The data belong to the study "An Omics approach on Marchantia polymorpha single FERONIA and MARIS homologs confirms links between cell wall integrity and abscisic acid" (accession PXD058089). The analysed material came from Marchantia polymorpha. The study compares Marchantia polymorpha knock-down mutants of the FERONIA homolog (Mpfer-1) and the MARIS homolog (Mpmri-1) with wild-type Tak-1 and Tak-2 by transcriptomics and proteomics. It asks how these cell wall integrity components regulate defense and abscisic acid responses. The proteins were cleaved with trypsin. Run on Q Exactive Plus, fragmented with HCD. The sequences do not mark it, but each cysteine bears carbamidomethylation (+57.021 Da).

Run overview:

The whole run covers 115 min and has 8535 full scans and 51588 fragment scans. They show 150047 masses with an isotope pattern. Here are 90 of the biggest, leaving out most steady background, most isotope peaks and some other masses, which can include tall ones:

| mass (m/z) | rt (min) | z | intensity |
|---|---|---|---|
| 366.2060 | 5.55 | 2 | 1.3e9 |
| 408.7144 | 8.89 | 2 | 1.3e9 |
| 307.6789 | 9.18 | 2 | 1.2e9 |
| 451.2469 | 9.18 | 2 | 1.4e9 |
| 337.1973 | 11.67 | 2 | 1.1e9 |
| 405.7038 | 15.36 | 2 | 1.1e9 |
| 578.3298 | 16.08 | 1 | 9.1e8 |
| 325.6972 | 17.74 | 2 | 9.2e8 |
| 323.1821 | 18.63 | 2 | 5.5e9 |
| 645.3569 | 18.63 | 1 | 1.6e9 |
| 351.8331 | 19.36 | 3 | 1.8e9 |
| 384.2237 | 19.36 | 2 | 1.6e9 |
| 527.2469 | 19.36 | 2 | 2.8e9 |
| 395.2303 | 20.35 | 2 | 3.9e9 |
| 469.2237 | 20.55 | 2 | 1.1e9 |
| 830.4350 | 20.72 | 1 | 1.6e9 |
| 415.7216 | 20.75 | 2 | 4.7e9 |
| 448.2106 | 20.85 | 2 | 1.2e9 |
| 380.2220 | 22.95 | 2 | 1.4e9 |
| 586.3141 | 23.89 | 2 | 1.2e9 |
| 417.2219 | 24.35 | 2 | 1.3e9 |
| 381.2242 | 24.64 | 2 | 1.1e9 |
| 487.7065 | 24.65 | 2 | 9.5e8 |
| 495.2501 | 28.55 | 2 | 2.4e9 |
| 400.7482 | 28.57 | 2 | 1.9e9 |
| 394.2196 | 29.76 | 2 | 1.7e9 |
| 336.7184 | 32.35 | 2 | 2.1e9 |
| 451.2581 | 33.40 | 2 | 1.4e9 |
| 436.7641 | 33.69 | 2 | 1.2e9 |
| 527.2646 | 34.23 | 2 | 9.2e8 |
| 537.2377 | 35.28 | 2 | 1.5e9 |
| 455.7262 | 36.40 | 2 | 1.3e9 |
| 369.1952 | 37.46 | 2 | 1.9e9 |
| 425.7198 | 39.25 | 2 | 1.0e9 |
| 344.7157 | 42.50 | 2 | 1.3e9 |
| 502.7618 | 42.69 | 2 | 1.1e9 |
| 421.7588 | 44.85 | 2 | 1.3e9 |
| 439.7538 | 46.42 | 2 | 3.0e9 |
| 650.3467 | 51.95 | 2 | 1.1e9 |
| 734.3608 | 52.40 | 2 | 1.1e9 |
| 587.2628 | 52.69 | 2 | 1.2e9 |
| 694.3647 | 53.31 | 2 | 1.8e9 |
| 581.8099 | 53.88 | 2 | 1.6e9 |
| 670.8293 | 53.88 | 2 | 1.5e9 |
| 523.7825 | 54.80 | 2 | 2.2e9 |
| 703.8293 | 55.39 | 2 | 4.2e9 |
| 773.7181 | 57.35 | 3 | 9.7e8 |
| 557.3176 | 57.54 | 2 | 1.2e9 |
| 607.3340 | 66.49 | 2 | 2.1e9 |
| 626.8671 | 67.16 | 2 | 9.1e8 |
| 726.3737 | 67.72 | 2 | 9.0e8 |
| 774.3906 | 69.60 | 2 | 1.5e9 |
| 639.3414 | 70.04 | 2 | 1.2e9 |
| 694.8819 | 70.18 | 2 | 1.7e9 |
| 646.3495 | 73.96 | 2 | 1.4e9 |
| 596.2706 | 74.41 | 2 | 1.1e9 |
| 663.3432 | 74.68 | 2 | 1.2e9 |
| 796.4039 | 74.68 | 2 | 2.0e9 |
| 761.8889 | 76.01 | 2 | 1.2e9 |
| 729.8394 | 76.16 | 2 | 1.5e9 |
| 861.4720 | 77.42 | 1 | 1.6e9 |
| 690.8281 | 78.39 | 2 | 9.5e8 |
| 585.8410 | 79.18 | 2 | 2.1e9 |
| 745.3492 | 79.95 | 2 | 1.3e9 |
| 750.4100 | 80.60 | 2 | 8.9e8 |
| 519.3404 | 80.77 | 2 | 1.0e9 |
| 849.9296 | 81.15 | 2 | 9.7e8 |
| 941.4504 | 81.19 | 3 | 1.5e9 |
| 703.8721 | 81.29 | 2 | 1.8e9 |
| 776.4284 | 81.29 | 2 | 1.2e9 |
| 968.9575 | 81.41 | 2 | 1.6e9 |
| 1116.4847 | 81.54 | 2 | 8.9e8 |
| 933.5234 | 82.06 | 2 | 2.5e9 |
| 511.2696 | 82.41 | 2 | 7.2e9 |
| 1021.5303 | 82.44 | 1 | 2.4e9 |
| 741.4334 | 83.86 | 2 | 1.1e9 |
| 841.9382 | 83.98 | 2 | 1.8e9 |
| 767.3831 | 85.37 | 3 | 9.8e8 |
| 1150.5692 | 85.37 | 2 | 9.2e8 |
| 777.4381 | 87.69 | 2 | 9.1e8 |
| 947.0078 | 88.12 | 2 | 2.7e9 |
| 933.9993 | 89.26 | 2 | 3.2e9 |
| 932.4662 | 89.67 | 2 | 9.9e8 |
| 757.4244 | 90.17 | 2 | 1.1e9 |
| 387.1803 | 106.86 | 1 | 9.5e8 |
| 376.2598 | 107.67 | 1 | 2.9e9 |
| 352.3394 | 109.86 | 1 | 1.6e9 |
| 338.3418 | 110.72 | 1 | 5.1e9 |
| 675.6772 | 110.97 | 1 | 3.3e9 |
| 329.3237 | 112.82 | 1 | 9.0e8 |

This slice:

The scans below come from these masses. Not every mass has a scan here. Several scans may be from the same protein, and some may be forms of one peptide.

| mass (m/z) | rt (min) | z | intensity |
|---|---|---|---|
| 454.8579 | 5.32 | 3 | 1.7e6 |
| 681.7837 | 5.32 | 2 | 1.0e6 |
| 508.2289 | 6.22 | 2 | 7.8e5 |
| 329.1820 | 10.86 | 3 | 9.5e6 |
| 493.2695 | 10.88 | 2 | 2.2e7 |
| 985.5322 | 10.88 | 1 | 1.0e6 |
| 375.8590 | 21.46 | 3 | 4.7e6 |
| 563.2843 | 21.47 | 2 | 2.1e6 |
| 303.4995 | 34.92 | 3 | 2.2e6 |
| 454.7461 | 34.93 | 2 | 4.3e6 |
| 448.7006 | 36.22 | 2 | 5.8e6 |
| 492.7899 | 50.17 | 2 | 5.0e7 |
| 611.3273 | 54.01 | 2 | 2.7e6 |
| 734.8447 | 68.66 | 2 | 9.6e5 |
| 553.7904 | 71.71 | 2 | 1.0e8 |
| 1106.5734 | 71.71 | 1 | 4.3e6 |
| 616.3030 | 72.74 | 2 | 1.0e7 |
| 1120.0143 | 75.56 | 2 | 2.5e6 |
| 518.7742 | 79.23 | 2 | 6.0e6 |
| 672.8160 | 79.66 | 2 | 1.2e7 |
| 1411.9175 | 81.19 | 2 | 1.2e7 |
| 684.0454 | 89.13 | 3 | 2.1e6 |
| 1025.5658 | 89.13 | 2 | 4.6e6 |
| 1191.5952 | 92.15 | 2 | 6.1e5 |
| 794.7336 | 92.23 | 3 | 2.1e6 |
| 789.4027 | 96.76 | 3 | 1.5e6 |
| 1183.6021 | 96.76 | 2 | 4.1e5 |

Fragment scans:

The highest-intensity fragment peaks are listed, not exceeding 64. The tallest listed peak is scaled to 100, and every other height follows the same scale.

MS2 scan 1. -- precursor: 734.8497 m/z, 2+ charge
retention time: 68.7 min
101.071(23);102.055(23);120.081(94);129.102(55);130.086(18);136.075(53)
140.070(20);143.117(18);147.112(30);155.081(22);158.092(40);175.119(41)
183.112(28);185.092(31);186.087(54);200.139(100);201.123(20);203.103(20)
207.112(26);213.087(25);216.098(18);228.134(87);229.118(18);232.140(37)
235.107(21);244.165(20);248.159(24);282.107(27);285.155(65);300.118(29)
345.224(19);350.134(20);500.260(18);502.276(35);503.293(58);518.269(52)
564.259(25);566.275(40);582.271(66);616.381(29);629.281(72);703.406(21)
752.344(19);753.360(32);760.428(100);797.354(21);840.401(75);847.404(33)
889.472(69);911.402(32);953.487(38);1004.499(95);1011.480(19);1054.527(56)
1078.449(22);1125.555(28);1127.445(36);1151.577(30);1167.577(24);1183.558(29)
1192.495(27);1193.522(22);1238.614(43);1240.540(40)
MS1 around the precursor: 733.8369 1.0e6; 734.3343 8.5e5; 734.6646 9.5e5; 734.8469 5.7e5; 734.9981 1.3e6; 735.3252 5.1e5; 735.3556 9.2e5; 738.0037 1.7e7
Peak identities: 760.428: y8; 1004.499: y10; 120.081: Imm-F; 889.472: y9; 503.293: y5; 175.119: y1; 158.092: y1-17; 232.140: y2; 1151.577: y11; 300.118: b3-18; 616.381: y6; 213.087: b2-18; 102.055: a1; 703.406: y7; 350.134: int(SFD); 203.103: a2; 345.224: y3
What it could be:
#1 ETSFDEGSLGTIGR: very strong
From: 3'-phosphate/5'-hydroxy nucleic acid ligase (AXG93_93s1330, A0A176WT43)

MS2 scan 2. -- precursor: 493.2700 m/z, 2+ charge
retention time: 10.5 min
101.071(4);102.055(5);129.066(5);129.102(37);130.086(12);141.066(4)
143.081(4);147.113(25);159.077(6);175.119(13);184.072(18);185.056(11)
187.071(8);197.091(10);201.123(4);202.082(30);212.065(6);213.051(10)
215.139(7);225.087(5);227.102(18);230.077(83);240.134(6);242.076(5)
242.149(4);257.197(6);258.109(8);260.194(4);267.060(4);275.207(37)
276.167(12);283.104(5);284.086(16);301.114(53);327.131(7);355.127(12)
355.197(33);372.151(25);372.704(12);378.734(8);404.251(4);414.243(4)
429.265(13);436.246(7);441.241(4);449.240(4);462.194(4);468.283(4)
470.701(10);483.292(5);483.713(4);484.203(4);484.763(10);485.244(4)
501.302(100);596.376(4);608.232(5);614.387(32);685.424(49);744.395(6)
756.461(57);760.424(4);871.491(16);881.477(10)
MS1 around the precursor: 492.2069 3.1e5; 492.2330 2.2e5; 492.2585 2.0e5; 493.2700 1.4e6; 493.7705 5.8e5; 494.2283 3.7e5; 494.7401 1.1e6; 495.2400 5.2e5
Peak identities: 501.302: y4; 230.077: b2; 756.461: y7; 301.114: b3; 685.424: y6; 275.207: y2; 129.102: y1-18; 355.197: int(PEK); 614.387: y5; 202.082: a2; 372.151: b4; 147.113: y1; 227.102: int(PE); 871.491: y8; 284.086: b3-17; 355.127: b4-17; 130.086: y1-17; 213.051: b2-17; 187.071: int(DA); 258.109: int(DAA); 378.734: y7^2+; 436.246: y8^2+; 257.197: y2-18; 159.077: int(DA-28); 212.065: b2-18; 283.104: b3-18; 483.292: y4-18; 102.055: Imm-E; 468.283: int(LPEK); 143.081: int(AA); 596.376: y5-18; 242.149: y4-18^2+; 404.251: y3
What it could be:
#1 NDAALPEKK: very strong
From: Uncharacterized protein (AXG93_509s1020, A0A679DY22)

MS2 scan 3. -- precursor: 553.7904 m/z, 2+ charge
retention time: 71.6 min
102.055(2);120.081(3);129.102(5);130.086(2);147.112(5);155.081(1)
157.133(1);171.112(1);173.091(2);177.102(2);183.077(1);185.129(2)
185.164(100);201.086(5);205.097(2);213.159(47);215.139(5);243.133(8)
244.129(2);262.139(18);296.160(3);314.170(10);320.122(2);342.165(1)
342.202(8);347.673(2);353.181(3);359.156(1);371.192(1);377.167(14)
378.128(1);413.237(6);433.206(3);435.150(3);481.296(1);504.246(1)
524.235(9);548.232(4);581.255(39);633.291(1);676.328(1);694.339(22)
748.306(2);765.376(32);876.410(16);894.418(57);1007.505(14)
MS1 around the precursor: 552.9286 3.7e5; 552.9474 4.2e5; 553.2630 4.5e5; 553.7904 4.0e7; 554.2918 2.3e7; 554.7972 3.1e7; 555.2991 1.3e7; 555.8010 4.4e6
Peak identities: 185.164: a2; 894.418: y8; 213.159: b2; 581.255: y5; 765.376: y7; 694.339: y6; 262.139: y2; 876.410: y8-18; 1007.505: y9; 377.167: y3; 314.170: int(LEA); 524.235: y4; 342.202: b3; 243.133: int(LE); 413.237: b4; 201.086: int(EA); 147.112: y1; 129.102: y1-18; 215.139: int(LE-28); 120.081: Imm-F; 435.150: int(GFDD); 296.160: int(LEA-18); 433.206: int(LGFD); 185.129: int(AL); 320.122: int(GFD); 347.673: y6^2+; 102.055: Imm-E; 205.097: int(GF); 177.102: int(GF-28); 130.086: y1-17; 244.129: y2-18; 173.091: int(EA-28); 183.077: int(EA-18); 371.192: int(EALG); 378.128: int(FDD); 171.112: int(LG); 359.156: y3-18; 676.328: y6-18; 157.133: int(AL-28)
What it could be:
#1 VLEALGFDDK: very strong
From: Clp R domain-containing protein (AXG93_1467s1190, A0A176WK36)

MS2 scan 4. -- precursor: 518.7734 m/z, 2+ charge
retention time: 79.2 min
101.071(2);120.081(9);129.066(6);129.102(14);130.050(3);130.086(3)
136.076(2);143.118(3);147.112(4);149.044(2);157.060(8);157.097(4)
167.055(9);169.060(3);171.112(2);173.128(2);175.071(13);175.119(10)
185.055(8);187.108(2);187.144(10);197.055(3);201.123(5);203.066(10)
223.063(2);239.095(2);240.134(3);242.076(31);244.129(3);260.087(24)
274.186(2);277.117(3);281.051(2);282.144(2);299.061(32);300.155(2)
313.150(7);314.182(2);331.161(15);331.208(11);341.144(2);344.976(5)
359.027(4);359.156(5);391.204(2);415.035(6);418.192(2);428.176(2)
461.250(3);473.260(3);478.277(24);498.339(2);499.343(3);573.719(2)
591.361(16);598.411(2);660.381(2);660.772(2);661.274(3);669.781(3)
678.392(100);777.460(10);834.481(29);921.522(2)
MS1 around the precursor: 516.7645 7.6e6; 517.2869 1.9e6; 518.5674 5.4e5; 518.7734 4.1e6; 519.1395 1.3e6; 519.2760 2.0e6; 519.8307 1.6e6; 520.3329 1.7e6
Peak identities: 678.392: y6; 242.076: b3-18; 834.481: y8; 260.087: b3; 478.277: y4; 591.361: y5; 331.161: a4; 129.102: int(GV-28); 175.071: a2; 331.208: y3; 175.119: y1; 203.066: b2; 777.460: y7; 120.081: Imm-F; 185.055: b2-18; 201.123: int(SL); 359.156: b4; 157.097: int(GV); 461.250: y4-17; 244.129: int(SGV); 660.381: y6-18; 921.522: y9; 341.144: b4-18; 314.182: y3-17; 173.128: int(SL-28); 428.176: b5-18; 187.108: int(VS); 274.186: y2
What it could be:
#1 N[+0.9840]SGVSLFGVR: very strong
From: Clp R domain-containing protein (AXG93_1467s1190, A0A176WK36)

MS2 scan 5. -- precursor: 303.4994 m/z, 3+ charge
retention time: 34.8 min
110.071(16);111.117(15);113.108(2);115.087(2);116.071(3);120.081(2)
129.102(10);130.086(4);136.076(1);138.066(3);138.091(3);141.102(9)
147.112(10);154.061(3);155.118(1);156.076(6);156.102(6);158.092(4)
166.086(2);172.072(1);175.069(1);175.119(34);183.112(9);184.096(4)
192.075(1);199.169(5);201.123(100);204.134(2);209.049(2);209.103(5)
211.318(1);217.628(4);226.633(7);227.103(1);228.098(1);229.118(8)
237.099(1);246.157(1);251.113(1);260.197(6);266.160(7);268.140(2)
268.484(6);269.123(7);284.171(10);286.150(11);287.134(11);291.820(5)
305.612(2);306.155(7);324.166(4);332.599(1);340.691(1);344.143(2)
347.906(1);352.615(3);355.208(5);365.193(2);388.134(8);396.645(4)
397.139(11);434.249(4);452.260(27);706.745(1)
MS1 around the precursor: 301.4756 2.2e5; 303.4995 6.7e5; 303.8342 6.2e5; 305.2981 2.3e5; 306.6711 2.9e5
Peak identities: 201.123: a2; 452.260: y4; 110.071: Imm-H; 129.102: y1-18; 147.112: y1; 284.171: y2; 229.118: b2; 306.155: int(PAH); 226.633: y4^2+; 266.160: y2-18; 355.208: y3; 209.103: int(AH); 130.086: y1-17; 434.249: y4-18; 344.143: b3; 340.691: y6^2+
What it could be:
#1 DLDLPAHK: very strong
From: Protein ROOT HAIR DEFECTIVE 3 homolog (Mp_1g14480, A0AAF6AQ49)

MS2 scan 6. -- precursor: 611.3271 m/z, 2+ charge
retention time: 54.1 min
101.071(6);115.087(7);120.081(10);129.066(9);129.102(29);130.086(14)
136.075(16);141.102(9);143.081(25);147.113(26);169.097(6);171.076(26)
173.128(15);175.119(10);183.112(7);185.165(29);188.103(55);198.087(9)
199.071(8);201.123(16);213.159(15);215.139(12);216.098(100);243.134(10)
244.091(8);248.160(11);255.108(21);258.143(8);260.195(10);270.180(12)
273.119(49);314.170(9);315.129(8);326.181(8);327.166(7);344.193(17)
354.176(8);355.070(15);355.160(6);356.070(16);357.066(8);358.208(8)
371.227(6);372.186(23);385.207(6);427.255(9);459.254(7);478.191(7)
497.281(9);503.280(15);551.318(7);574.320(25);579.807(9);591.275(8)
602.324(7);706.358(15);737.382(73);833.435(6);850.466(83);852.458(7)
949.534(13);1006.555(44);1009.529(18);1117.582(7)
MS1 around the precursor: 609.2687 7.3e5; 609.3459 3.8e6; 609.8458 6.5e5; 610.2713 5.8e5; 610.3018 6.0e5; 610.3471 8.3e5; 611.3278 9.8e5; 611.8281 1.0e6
Peak identities: 216.098: b2; 850.466: y7; 737.382: y6; 188.103: a2; 273.119: b3; 1006.555: y9; 185.165: int(VI-28); 129.102: y1-18; 147.113: y1; 574.320: y5; 372.186: b4; 255.108: b3-18; 344.193: a4; 136.075: Imm-Y; 213.159: int(VI); 503.280: y4; 130.086: y1-17; 949.534: y8; 270.180: int(GVI); 215.139: int(EL-28); 243.134: int(EL); 260.195: y2; 198.087: b2-18; 244.091: int(NE); 354.176: b4-18; 199.071: b2-17; 315.129: int(ANE); 258.143: int(TGV); 602.324: prec-18^2+; 478.191: int(YANE); 371.227: y3-18; 833.435: y7-17; 355.160: b4-17
What it could be:
#1 NTGVIYANELK: very strong
From: 3'-phosphate/5'-hydroxy nucleic acid ligase (AXG93_93s1330, A0A176WT43)

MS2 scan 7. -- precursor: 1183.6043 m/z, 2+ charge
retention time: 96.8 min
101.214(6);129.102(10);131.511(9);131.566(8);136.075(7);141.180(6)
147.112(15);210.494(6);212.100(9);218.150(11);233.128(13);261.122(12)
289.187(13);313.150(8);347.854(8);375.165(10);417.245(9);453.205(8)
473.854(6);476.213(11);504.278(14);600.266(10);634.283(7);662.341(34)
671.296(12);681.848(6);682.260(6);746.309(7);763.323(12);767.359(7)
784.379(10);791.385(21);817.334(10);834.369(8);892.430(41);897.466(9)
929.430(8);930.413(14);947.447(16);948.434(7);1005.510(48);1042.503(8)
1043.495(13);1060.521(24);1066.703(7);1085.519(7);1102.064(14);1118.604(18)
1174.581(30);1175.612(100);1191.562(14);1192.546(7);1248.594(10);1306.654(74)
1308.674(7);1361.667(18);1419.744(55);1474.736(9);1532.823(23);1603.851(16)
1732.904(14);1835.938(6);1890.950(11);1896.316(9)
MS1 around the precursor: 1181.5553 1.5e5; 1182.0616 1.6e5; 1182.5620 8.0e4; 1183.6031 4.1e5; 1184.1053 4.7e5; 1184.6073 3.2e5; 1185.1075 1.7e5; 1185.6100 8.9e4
Peak identities: 1175.612: y12; 1306.654: y13; 1419.744: y14; 1005.510: y10; 892.430: y9; 662.341: y7; 1174.581: prec-18^2+; 1060.521: b10; 1532.823: y15; 791.385: y8; 1361.667: b13; 1118.604: y11; 1603.851: y16; 947.447: b9; 147.112: y1; 1191.562: b11; 504.278: y5; 930.413: b9-17; 1102.064: y22^2+; 1732.904: y17; 1043.495: b10-17; 233.128: a2; 289.187: y3; 261.122: b2; 763.323: b7; 476.213: b4; 1890.950: y19; 218.150: y2; 129.102: y1-18; 1248.594: b12; 817.334: b8-17; 375.165: b3; 212.100: int(PN); 1474.736: b14; 417.245: y4; 834.369: b8; 1042.503: b10-18; 929.430: b9-18; 313.150: int(PNT); 136.075: Imm-Y; 746.309: b7-17; 634.283: b6
What it could be:
#1 YPNTGTEALLMGILTEGTSQAAK: very strong
From: Clp R domain-containing protein (AXG93_1467s1190, A0A176WK36)

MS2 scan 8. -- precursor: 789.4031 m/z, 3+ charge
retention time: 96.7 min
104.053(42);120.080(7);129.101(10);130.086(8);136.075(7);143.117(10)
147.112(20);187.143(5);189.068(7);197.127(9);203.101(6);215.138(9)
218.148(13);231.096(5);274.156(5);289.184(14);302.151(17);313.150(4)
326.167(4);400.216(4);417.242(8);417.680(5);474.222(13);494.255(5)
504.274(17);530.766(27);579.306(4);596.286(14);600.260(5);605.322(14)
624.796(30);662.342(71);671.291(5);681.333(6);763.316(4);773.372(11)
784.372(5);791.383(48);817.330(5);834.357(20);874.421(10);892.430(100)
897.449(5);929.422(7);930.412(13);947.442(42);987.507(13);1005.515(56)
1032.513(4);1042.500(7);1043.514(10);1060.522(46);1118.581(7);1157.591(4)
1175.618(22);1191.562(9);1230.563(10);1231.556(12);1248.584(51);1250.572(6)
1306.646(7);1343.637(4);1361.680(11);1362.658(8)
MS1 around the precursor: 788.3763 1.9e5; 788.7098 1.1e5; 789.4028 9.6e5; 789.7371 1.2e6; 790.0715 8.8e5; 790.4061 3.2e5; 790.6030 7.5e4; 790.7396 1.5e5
Same neutral mass as scan 7, at another charge and at about the same time. Shared peaks include that scan's y4, y5, y7, y8, y9, y10, y12 and y13.
Peak identities: 892.430: y9; 662.342: y7; 1005.515: y10; 1248.584: b12; 791.383: y8; 1060.522: b10; 104.053: Imm-M; 947.442: b9; 1175.618: y12; 834.357: b8; 147.112: y1; 504.274: y5; 302.151: int(LMG); 289.184: y3; 605.322: y6; 930.412: b9-17; 218.148: y2; 987.507: y10-18; 1231.556: b12-17; 773.372: y8-18; 129.101: y1-18; 874.421: y9-18; 1230.563: b12-18; 1191.562: b11; 215.138: int(LT); 197.127: int(LT-18); 417.242: y4; 130.086: y1-17; 929.422: b9-18; 189.068: int(MG); 1306.646: y13; 136.075: Imm-Y; 203.101: int(TE-28); 494.255: y10-18^2+; 187.143: int(LT-28); 231.096: int(TE); 817.330: b8-17; 600.260: int(PNTGTE); 400.216: y4-17; 763.316: b7; 579.306: y12-18^2+; 313.150: int(PNT)
What it could be:
#1 YPNTGTEALLMGILTEGTSQAAK: strong
#2 PYNTGTEALLMGILTEGTSQAAK: very weak
From: Clp R domain-containing protein (AXG93_1467s1190, A0A176WK36)

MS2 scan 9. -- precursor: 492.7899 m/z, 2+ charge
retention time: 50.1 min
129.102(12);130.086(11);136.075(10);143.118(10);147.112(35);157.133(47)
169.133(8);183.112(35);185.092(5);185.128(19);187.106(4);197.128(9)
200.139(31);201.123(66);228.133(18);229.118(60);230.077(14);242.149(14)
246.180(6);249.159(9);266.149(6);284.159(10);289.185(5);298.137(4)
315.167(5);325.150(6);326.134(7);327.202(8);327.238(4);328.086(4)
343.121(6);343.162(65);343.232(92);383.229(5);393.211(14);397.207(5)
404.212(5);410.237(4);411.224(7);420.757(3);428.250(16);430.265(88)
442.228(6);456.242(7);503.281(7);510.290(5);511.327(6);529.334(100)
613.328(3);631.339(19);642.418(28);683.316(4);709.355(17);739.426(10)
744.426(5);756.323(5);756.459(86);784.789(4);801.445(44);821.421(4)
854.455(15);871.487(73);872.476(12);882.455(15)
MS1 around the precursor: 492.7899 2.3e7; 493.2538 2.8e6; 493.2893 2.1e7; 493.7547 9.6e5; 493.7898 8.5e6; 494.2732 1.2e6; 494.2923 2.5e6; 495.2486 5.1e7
Peak identities: 529.334: y5; 343.232: y3; 430.265: y4; 756.459: y7; 871.487: y8; 201.123: a2; 343.162: b3; 229.118: b2; 147.112: y1; 200.139: int(NI-28); 642.418: y6; 228.133: int(NI); 428.250: a4; 854.455: y8-17; 230.077: int(DN); 129.102: y1-18; 130.086: y1-17; 284.159: int(VSP); 739.426: y7-17; 197.128: int(PV); 169.133: int(PV-28); 327.202: int(NIV); 326.134: b3-17; 456.242: b4; 442.228: int(DNIV); 266.149: int(VSP-18); 325.150: b3-18; 511.327: y5-18; 246.180: y2; 315.167: a3; 383.229: int(VSPV); 185.092: int(SP); 187.106: int(VS)
What it could be:
#1 LDNIVSPVK: very strong
From: Uncharacterized protein (AXG93_509s1020, A0A679DY22)

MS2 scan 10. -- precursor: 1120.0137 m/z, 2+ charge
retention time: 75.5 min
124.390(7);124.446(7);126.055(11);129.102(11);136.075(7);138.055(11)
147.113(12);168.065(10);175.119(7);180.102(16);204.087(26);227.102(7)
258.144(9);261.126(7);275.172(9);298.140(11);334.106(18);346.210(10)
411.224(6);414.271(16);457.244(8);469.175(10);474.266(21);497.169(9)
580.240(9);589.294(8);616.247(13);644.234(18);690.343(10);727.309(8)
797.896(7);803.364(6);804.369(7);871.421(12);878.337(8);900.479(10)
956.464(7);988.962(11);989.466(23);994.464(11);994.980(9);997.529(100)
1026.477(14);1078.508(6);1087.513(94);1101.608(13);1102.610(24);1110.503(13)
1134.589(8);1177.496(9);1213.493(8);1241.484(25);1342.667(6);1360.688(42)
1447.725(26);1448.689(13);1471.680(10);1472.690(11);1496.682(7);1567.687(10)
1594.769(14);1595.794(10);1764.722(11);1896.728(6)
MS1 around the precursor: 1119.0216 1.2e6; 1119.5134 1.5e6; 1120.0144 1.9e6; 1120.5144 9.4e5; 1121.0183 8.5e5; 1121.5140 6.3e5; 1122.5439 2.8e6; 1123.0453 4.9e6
Peak identities: 997.529: y9; 1087.513: prec-64^2+; 1360.688: y12; 1447.725: y13; 1241.484: b10; 474.266: y4; 644.234: b5; 334.106: b3; 1026.477: y17^2+; 1594.769: y14; 1110.503: prec-18^2+; 616.247: a5; 871.421: y15^2+; 147.113: y1; 129.102: y1-18; 469.175: a4; 346.210: y3; 690.343: y6; 900.479: y8; 1177.496: b10-64; 275.172: y2; 258.144: y2-17; 580.240: b5-64; 497.169: b4; 457.244: y4-17; 1213.493: a10; 727.309: b6-64; 878.337: b7; 589.294: y5; 1134.589: y10; 797.896: y14^2+; 136.075: Imm-Y; 227.102: int(PE); 1342.667: y12-18
What it could be:
#1 ADM[+15.9949]YFFSPEHPPLTDQAQK picked at isotope +1: very strong
From: Clp R domain-containing protein (AXG93_1467s1190, A0A176WK36)

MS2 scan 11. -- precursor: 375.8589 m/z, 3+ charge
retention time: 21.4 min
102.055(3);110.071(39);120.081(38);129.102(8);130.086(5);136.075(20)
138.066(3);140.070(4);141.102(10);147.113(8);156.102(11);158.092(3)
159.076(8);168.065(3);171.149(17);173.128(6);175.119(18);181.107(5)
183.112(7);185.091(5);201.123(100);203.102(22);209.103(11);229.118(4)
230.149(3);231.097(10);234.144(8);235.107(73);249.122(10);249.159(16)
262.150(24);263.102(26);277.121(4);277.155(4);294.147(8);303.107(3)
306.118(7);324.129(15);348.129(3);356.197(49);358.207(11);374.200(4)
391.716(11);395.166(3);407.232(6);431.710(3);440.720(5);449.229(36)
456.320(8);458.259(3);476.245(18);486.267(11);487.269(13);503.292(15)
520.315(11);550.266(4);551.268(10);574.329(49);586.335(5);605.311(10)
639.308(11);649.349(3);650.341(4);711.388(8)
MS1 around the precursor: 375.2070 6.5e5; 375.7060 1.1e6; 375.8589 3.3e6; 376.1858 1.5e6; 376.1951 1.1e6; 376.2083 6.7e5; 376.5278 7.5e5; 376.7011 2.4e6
Peak identities: 201.123: a2; 356.197: y6^2+; 574.329: y5; 110.071: Imm-H; 449.229: y8^2+; 175.119: y1; 503.292: y4; 324.129: int(DAH); 209.103: int(AH); 358.207: y3-17; 486.267: y4-17; 391.716: y7^2+; 711.388: y6; 181.107: int(AH-28); 440.720: y8-17^2+; 229.118: b2; 158.092: y1-17; 395.166: int(DAHA)
What it could be:
#1 DIDAHAQTVR: very strong
From: Protein ROOT HAIR DEFECTIVE 3 homolog (Mp_1g14480, A0AAF6AQ49)

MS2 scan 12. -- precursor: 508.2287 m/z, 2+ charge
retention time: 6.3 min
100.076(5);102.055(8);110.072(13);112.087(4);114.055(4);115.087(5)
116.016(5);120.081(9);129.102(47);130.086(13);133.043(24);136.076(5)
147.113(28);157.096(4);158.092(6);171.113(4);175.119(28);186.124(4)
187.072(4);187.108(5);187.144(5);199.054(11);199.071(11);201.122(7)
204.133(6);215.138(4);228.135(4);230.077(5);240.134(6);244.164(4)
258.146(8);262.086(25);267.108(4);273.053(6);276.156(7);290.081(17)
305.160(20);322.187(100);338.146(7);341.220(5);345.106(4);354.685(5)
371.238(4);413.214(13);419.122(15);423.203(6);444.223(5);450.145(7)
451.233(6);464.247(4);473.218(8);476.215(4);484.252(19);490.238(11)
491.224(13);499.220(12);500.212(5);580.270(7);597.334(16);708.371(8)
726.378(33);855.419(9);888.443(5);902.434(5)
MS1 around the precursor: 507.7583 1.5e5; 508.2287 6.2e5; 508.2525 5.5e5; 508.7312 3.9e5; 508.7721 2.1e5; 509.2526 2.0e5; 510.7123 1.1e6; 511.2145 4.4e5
Peak identities: 322.187: int(IAH); 129.102: y1-18; 726.378: y6; 147.113: y1; 262.086: a2; 133.043: a1; 484.252: y4; 290.081: b2; 597.334: y5; 419.122: b3; 130.086: y1-17; 110.072: Imm-H; 413.214: y3; 499.220: prec-18^2+; 855.419: y7; 102.055: Imm-E; 708.371: y6-18; 258.146: y2-18; 276.156: y2; 338.146: int(AHE); 451.233: int(EIAH); 354.685: y6-18^2+
What it could be:
#1 CEEIAHEK: very strong
From: Protein ROOT HAIR DEFECTIVE 3 homolog (Mp_1g14480, A0AAF6AQ49)

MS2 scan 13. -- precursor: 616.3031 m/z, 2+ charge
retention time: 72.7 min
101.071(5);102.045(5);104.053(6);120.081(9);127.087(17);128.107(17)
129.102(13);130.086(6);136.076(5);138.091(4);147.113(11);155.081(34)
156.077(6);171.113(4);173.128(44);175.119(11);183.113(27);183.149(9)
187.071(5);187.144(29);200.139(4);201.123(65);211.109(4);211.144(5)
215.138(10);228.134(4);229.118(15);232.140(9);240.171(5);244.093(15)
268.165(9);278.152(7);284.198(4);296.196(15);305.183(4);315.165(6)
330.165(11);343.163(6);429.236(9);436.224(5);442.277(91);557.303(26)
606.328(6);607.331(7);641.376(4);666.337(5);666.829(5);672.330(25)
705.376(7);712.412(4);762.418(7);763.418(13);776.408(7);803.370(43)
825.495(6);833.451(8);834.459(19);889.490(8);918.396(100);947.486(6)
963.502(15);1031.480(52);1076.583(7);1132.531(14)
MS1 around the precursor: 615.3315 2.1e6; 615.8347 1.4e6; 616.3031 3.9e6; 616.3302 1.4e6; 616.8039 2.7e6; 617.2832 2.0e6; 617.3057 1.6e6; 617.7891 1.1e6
Peak identities: 918.396: y8; 442.277: y4; 201.123: b2; 1031.480: y9; 173.128: a2; 803.370: y7; 187.144: int(TI-28); 183.113: b2-18; 557.303: y5; 672.330: y6; 229.118: int(ID); 296.196: b3-18; 1132.531: y10; 175.119: y1; 330.165: int(TID); 215.138: int(TI); 232.140: y2; 429.236: b4; 268.165: int(PIG); 183.149: int(PI-28); 104.053: Imm-M; 211.144: int(PI); 171.113: int(IG)
What it could be:
#1 VTIDMDDPIGR: very strong
From: COBRA C-terminal domain-containing protein (Mp_1g17600, A0AAF6AR95)

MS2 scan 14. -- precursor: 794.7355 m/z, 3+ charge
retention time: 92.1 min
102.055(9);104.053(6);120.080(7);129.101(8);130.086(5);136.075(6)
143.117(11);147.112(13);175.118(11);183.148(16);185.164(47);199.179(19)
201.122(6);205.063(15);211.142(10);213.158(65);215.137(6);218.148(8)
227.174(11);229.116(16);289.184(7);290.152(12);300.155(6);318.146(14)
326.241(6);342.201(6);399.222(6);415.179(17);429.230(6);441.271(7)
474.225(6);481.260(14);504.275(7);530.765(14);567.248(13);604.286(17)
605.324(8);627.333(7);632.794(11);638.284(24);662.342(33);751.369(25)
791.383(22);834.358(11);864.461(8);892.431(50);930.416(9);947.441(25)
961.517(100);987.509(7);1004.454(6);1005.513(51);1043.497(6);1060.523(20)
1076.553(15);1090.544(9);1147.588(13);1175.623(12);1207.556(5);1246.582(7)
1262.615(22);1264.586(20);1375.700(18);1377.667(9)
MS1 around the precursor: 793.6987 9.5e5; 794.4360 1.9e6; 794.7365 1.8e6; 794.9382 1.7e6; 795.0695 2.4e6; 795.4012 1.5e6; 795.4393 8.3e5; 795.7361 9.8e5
Against scan 7, the neutral mass is about 15.99 Da heavier. The peaks in common include that scan's y2, y3, y5, y7, y8, y9, y10 and y12. Moved by the same mass: that scan's b11 to 1207.556, b12 to 1264.586, b13 to 1377.667.
Peak identities: 1005.513: y10; 892.431: y9; 662.342: y7; 947.441: b9; 791.383: y8; 1264.586: b12; 1060.523: b10; 318.146: int(LM[+15.9949]G); 147.112: y1; 1175.623: y12; 834.358: b8; 102.055: Imm-E; 930.416: b9-17; 1377.667: b13; 218.148: y2; 605.324: y6; 129.101: y1-18; 289.184: y3; 504.275: y5; 987.509: y10-18; 201.122: y2-17; 104.053: Imm-M; 136.075: Imm-Y; 1043.497: b10-17; 1207.556: b11; 130.086: y1-17
What it could be:
#1 YPNTGTEALLM[+15.9949]GILTEGTSQAAK: very strong
From: Clp R domain-containing protein (AXG93_1467s1190, A0A176WK36)

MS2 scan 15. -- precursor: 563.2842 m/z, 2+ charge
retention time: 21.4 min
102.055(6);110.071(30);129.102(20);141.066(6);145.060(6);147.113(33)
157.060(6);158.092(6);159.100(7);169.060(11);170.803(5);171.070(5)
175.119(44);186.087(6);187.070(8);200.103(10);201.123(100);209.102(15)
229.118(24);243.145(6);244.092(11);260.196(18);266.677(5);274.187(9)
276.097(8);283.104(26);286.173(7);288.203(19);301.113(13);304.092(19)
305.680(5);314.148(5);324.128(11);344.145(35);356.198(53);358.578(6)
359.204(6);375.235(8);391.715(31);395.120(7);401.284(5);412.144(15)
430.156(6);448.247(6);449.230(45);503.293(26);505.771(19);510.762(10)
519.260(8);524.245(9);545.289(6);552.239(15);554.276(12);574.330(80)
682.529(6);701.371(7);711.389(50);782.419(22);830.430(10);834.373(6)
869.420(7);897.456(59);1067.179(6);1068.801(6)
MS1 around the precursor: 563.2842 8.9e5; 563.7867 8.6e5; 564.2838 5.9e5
The same neutral mass as scan 11, at another charge and at about the same time. Recurring here: that scan's b2, y1, y4, y5, y6, y6^2+, y7^2+ and y8^2+.
Peak identities: 201.123: a2; 574.330: y5; 897.456: y8; 356.198: y6^2+; 711.389: y6; 449.230: y8^2+; 175.119: y1; 344.145: b3; 391.715: y7^2+; 110.071: Imm-H; 503.293: y4; 229.118: b2; 782.419: y7; 505.771: y9^2+; 209.102: int(AH); 552.239: b5; 554.276: prec-18^2+; 324.128: int(DAH); 200.103: int(AQ); 274.187: y2; 524.245: a5; 375.235: y3; 187.070: int(DA); 158.092: y1-17; 834.373: b8-18
What it could be:
#1 DIDAHAQTVR: very strong
From: Protein ROOT HAIR DEFECTIVE 3 homolog (Mp_1g14480, A0AAF6AQ49)

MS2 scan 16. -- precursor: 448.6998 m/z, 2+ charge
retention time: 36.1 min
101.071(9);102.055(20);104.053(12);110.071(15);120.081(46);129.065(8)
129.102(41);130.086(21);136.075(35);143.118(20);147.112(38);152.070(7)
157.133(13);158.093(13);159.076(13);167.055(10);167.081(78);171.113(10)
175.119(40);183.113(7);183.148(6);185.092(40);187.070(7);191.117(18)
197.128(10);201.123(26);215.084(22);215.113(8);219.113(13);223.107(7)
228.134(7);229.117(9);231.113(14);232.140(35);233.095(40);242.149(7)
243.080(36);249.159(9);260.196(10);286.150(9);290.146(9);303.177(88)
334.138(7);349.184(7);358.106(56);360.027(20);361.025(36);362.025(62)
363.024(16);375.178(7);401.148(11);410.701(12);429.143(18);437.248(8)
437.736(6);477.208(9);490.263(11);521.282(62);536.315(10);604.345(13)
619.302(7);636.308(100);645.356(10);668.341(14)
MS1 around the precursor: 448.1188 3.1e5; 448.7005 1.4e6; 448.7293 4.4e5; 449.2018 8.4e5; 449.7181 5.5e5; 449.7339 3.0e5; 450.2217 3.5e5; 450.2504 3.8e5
Peak identities: 636.308: y6; 303.177: y3; 521.282: y5; 358.106: b3-18; 120.081: Imm-F; 175.119: y1; 233.095: a2; 243.080: b2-18; 232.140: y2; 102.055: a1; 191.117: int(AF-28); 429.143: b4-18; 219.113: int(AF); 159.076: int(DA-28); 158.093: y1-17; 104.053: Imm-M; 286.150: y3-17; 101.071: int(AG-28); 215.113: y2-17; 129.065: int(AG); 187.070: int(DA); 334.138: int(DAF)
What it could be:
#1 EMDAFAGR: very strong
From: Protein ROOT HAIR DEFECTIVE 3 homolog (Mp_1g14480, A0AAF6AQ49)

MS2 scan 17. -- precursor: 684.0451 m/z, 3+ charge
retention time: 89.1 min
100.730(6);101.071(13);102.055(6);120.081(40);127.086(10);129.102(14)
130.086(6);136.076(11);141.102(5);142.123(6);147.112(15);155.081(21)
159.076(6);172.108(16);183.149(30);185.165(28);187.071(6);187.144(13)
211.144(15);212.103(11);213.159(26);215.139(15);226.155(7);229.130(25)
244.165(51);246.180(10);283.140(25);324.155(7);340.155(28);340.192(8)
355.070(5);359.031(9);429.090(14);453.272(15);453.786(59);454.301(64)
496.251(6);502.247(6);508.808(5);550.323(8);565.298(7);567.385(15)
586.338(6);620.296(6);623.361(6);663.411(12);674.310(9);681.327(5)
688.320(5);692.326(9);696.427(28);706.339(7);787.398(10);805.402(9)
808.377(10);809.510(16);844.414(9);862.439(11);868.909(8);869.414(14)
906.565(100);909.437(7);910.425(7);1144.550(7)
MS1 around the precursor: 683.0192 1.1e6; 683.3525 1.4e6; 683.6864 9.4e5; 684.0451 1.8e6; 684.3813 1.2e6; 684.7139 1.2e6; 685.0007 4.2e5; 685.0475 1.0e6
Peak identities: 906.565: y8; 454.301: y4; 453.786: y8^2+; 244.165: y2; 120.081: Imm-F; 183.149: int(PI-28); 696.427: y6; 283.140: int(PGQ); 155.081: int(GP); 809.510: y7; 215.139: b2; 567.385: y5; 211.144: int(PI); 147.112: y1; 453.272: int(PIEI); 129.102: y1-18; 101.071: Imm-Q; 187.144: a2; 212.103: int(GPG); 787.398: b8-18; 127.086: int(GP-28); 805.402: b8; 844.414: b9-18; 550.323: int(PIEIP); 706.339: b7; 1144.550: b12; 226.155: y2-18; 159.076: int(TG); 586.338: y11-17^2+; 102.055: Imm-E; 623.361: y12^2+; 130.086: y1-17; 502.247: b5; 508.808: y9-18^2+
What it could be:
#1 ITGTEFGVGPGQPIEIPLPK: very strong
From: COBRA C-terminal domain-containing protein (Mp_1g17600, A0AAF6AR95)

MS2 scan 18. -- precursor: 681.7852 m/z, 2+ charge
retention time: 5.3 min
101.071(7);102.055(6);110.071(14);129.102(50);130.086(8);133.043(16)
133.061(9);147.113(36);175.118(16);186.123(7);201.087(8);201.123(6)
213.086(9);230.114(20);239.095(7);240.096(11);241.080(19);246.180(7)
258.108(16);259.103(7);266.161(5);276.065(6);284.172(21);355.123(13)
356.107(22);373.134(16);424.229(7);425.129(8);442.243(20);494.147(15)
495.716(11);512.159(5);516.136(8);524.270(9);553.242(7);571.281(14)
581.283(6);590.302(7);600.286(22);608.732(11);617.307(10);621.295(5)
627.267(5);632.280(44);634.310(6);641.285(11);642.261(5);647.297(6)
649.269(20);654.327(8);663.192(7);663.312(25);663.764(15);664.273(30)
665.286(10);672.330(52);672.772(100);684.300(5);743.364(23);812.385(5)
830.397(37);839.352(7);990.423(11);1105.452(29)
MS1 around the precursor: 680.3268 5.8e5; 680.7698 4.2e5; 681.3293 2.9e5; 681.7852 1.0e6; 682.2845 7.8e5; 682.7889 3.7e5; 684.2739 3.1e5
Peak identities: 672.772: prec-18^2+; 672.330: y6; 129.102: y1-18; 830.397: y8; 147.113: y1; 1105.452: y10; 743.364: y7; 356.107: b3-17; 284.172: y2; 442.243: y4; 230.114: a2; 241.080: b2-17; 373.134: b3; 133.043: Imm-C(cam); 258.108: b2; 110.071: Imm-H; 571.281: y5; 355.123: b3-18; 608.732: b11^2+; 240.096: b2-18; 990.423: y9; 495.716: y9^2+; 130.086: y1-17; 654.327: y6-18; 516.136: b4-17; 101.071: a1; 424.229: y4-18; 276.065: int(DC); 102.055: Imm-E; 812.385: y8-18; 266.161: y2-18
What it could be:
#1 QEDCSATEGTHK: very strong
From: Uncharacterized protein (AXG93_509s1020, A0A679DY22)

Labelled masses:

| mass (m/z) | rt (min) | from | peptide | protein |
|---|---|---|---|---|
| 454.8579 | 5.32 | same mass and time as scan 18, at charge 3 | QEDCSATEGTHK | Uncharacterized protein (A0A679DY22) |
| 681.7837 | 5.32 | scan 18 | QEDCSATEGTHK | Uncharacterized protein (A0A679DY22) |
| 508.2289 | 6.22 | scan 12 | CEEIAHEK | Protein ROOT HAIR DEFECTIVE 3 homolog (A0AAF6AQ49) |
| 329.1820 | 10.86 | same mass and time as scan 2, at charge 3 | NDAALPEKK | Uncharacterized protein (A0A679DY22) |
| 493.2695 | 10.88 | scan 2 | NDAALPEKK | Uncharacterized protein (A0A679DY22) |
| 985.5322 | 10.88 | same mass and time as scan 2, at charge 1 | NDAALPEKK | Uncharacterized protein (A0A679DY22) |
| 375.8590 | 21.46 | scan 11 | DIDAHAQTVR | Protein ROOT HAIR DEFECTIVE 3 homolog (A0AAF6AQ49) |
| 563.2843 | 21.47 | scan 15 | DIDAHAQTVR | Protein ROOT HAIR DEFECTIVE 3 homolog (A0AAF6AQ49) |
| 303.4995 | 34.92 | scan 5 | DLDLPAHK | Protein ROOT HAIR DEFECTIVE 3 homolog (A0AAF6AQ49) |
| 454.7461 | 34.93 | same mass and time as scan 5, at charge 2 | DLDLPAHK | Protein ROOT HAIR DEFECTIVE 3 homolog (A0AAF6AQ49) |
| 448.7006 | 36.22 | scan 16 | EMDAFAGR | Protein ROOT HAIR DEFECTIVE 3 homolog (A0AAF6AQ49) |
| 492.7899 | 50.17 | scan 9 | LDNIVSPVK | Uncharacterized protein (A0A679DY22) |
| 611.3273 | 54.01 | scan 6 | NTGVIYANELK | 3'-phosphate/5'-hydroxy nucleic acid ligase (A0A176WT43) |
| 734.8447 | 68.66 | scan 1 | ETSFDEGSLGTIGR | 3'-phosphate/5'-hydroxy nucleic acid ligase (A0A176WT43) |
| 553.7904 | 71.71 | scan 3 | VLEALGFDDK | Clp R domain-containing protein (A0A176WK36) |
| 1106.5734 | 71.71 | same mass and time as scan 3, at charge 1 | VLEALGFDDK | Clp R domain-containing protein (A0A176WK36) |
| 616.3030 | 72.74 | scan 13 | VTIDMDDPIGR | COBRA C-terminal domain-containing protein (A0AAF6AR95) |
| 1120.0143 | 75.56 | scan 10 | ADM[+15.9949]YFFSPEHPPLTDQAQK picked at isotope +1 | Clp R domain-containing protein (A0A176WK36) |
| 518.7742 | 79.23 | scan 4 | N[+0.9840]SGVSLFGVR | Clp R domain-containing protein (A0A176WK36) |
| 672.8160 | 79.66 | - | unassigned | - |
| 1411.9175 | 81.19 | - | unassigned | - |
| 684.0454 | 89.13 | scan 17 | ITGTEFGVGPGQPIEIPLPK | COBRA C-terminal domain-containing protein (A0AAF6AR95) |
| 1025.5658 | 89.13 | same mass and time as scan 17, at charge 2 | ITGTEFGVGPGQPIEIPLPK | COBRA C-terminal domain-containing protein (A0AAF6AR95) |
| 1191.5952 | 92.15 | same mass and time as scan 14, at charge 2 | YPNTGTEALLM[+15.9949]GILTEGTSQAAK | Clp R domain-containing protein (A0A176WK36) |
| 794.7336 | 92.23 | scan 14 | YPNTGTEALLM[+15.9949]GILTEGTSQAAK | Clp R domain-containing protein (A0A176WK36) |
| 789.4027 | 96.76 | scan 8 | YPNTGTEALLMGILTEGTSQAAK | Clp R domain-containing protein (A0A176WK36) |
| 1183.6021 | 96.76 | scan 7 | YPNTGTEALLMGILTEGTSQAAK | Clp R domain-containing protein (A0A176WK36) |

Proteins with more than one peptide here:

- Scans 1 and 6: 2 peptides of 3'-phosphate/5'-hydroxy nucleic acid ligase (AXG93_93s1330, A0A176WT43). These scans cover residues 474-484 and 1192-1205 of its 1488 residues.
- Scans 2, 9 and 18: 3 peptides of Uncharacterized protein (AXG93_509s1020, A0A679DY22). These scans cover residues 131-142, 147-155 and 159-167 of its 373 residues.
- Scans 3, 4, 7, 8, 10 and 14: 4 peptides of Clp R domain-containing protein (AXG93_1467s1190, A0A176WK36). These scans cover residues 126-148, 152-161, 171-189 and 227-236 of its 251 residues.
- Scans 5, 11, 12, 15 and 16: 4 peptides of Protein ROOT HAIR DEFECTIVE 3 homolog (Mp_1g14480, A0AAF6AQ49). These scans cover residues 90-97, 300-307, 315-322 and 466-475 of its 858 residues.
- Scans 13 and 17: 2 peptides of COBRA C-terminal domain-containing protein (Mp_1g17600, A0AAF6AR95). These scans cover residues 198-217 and 282-292 of its 708 residues.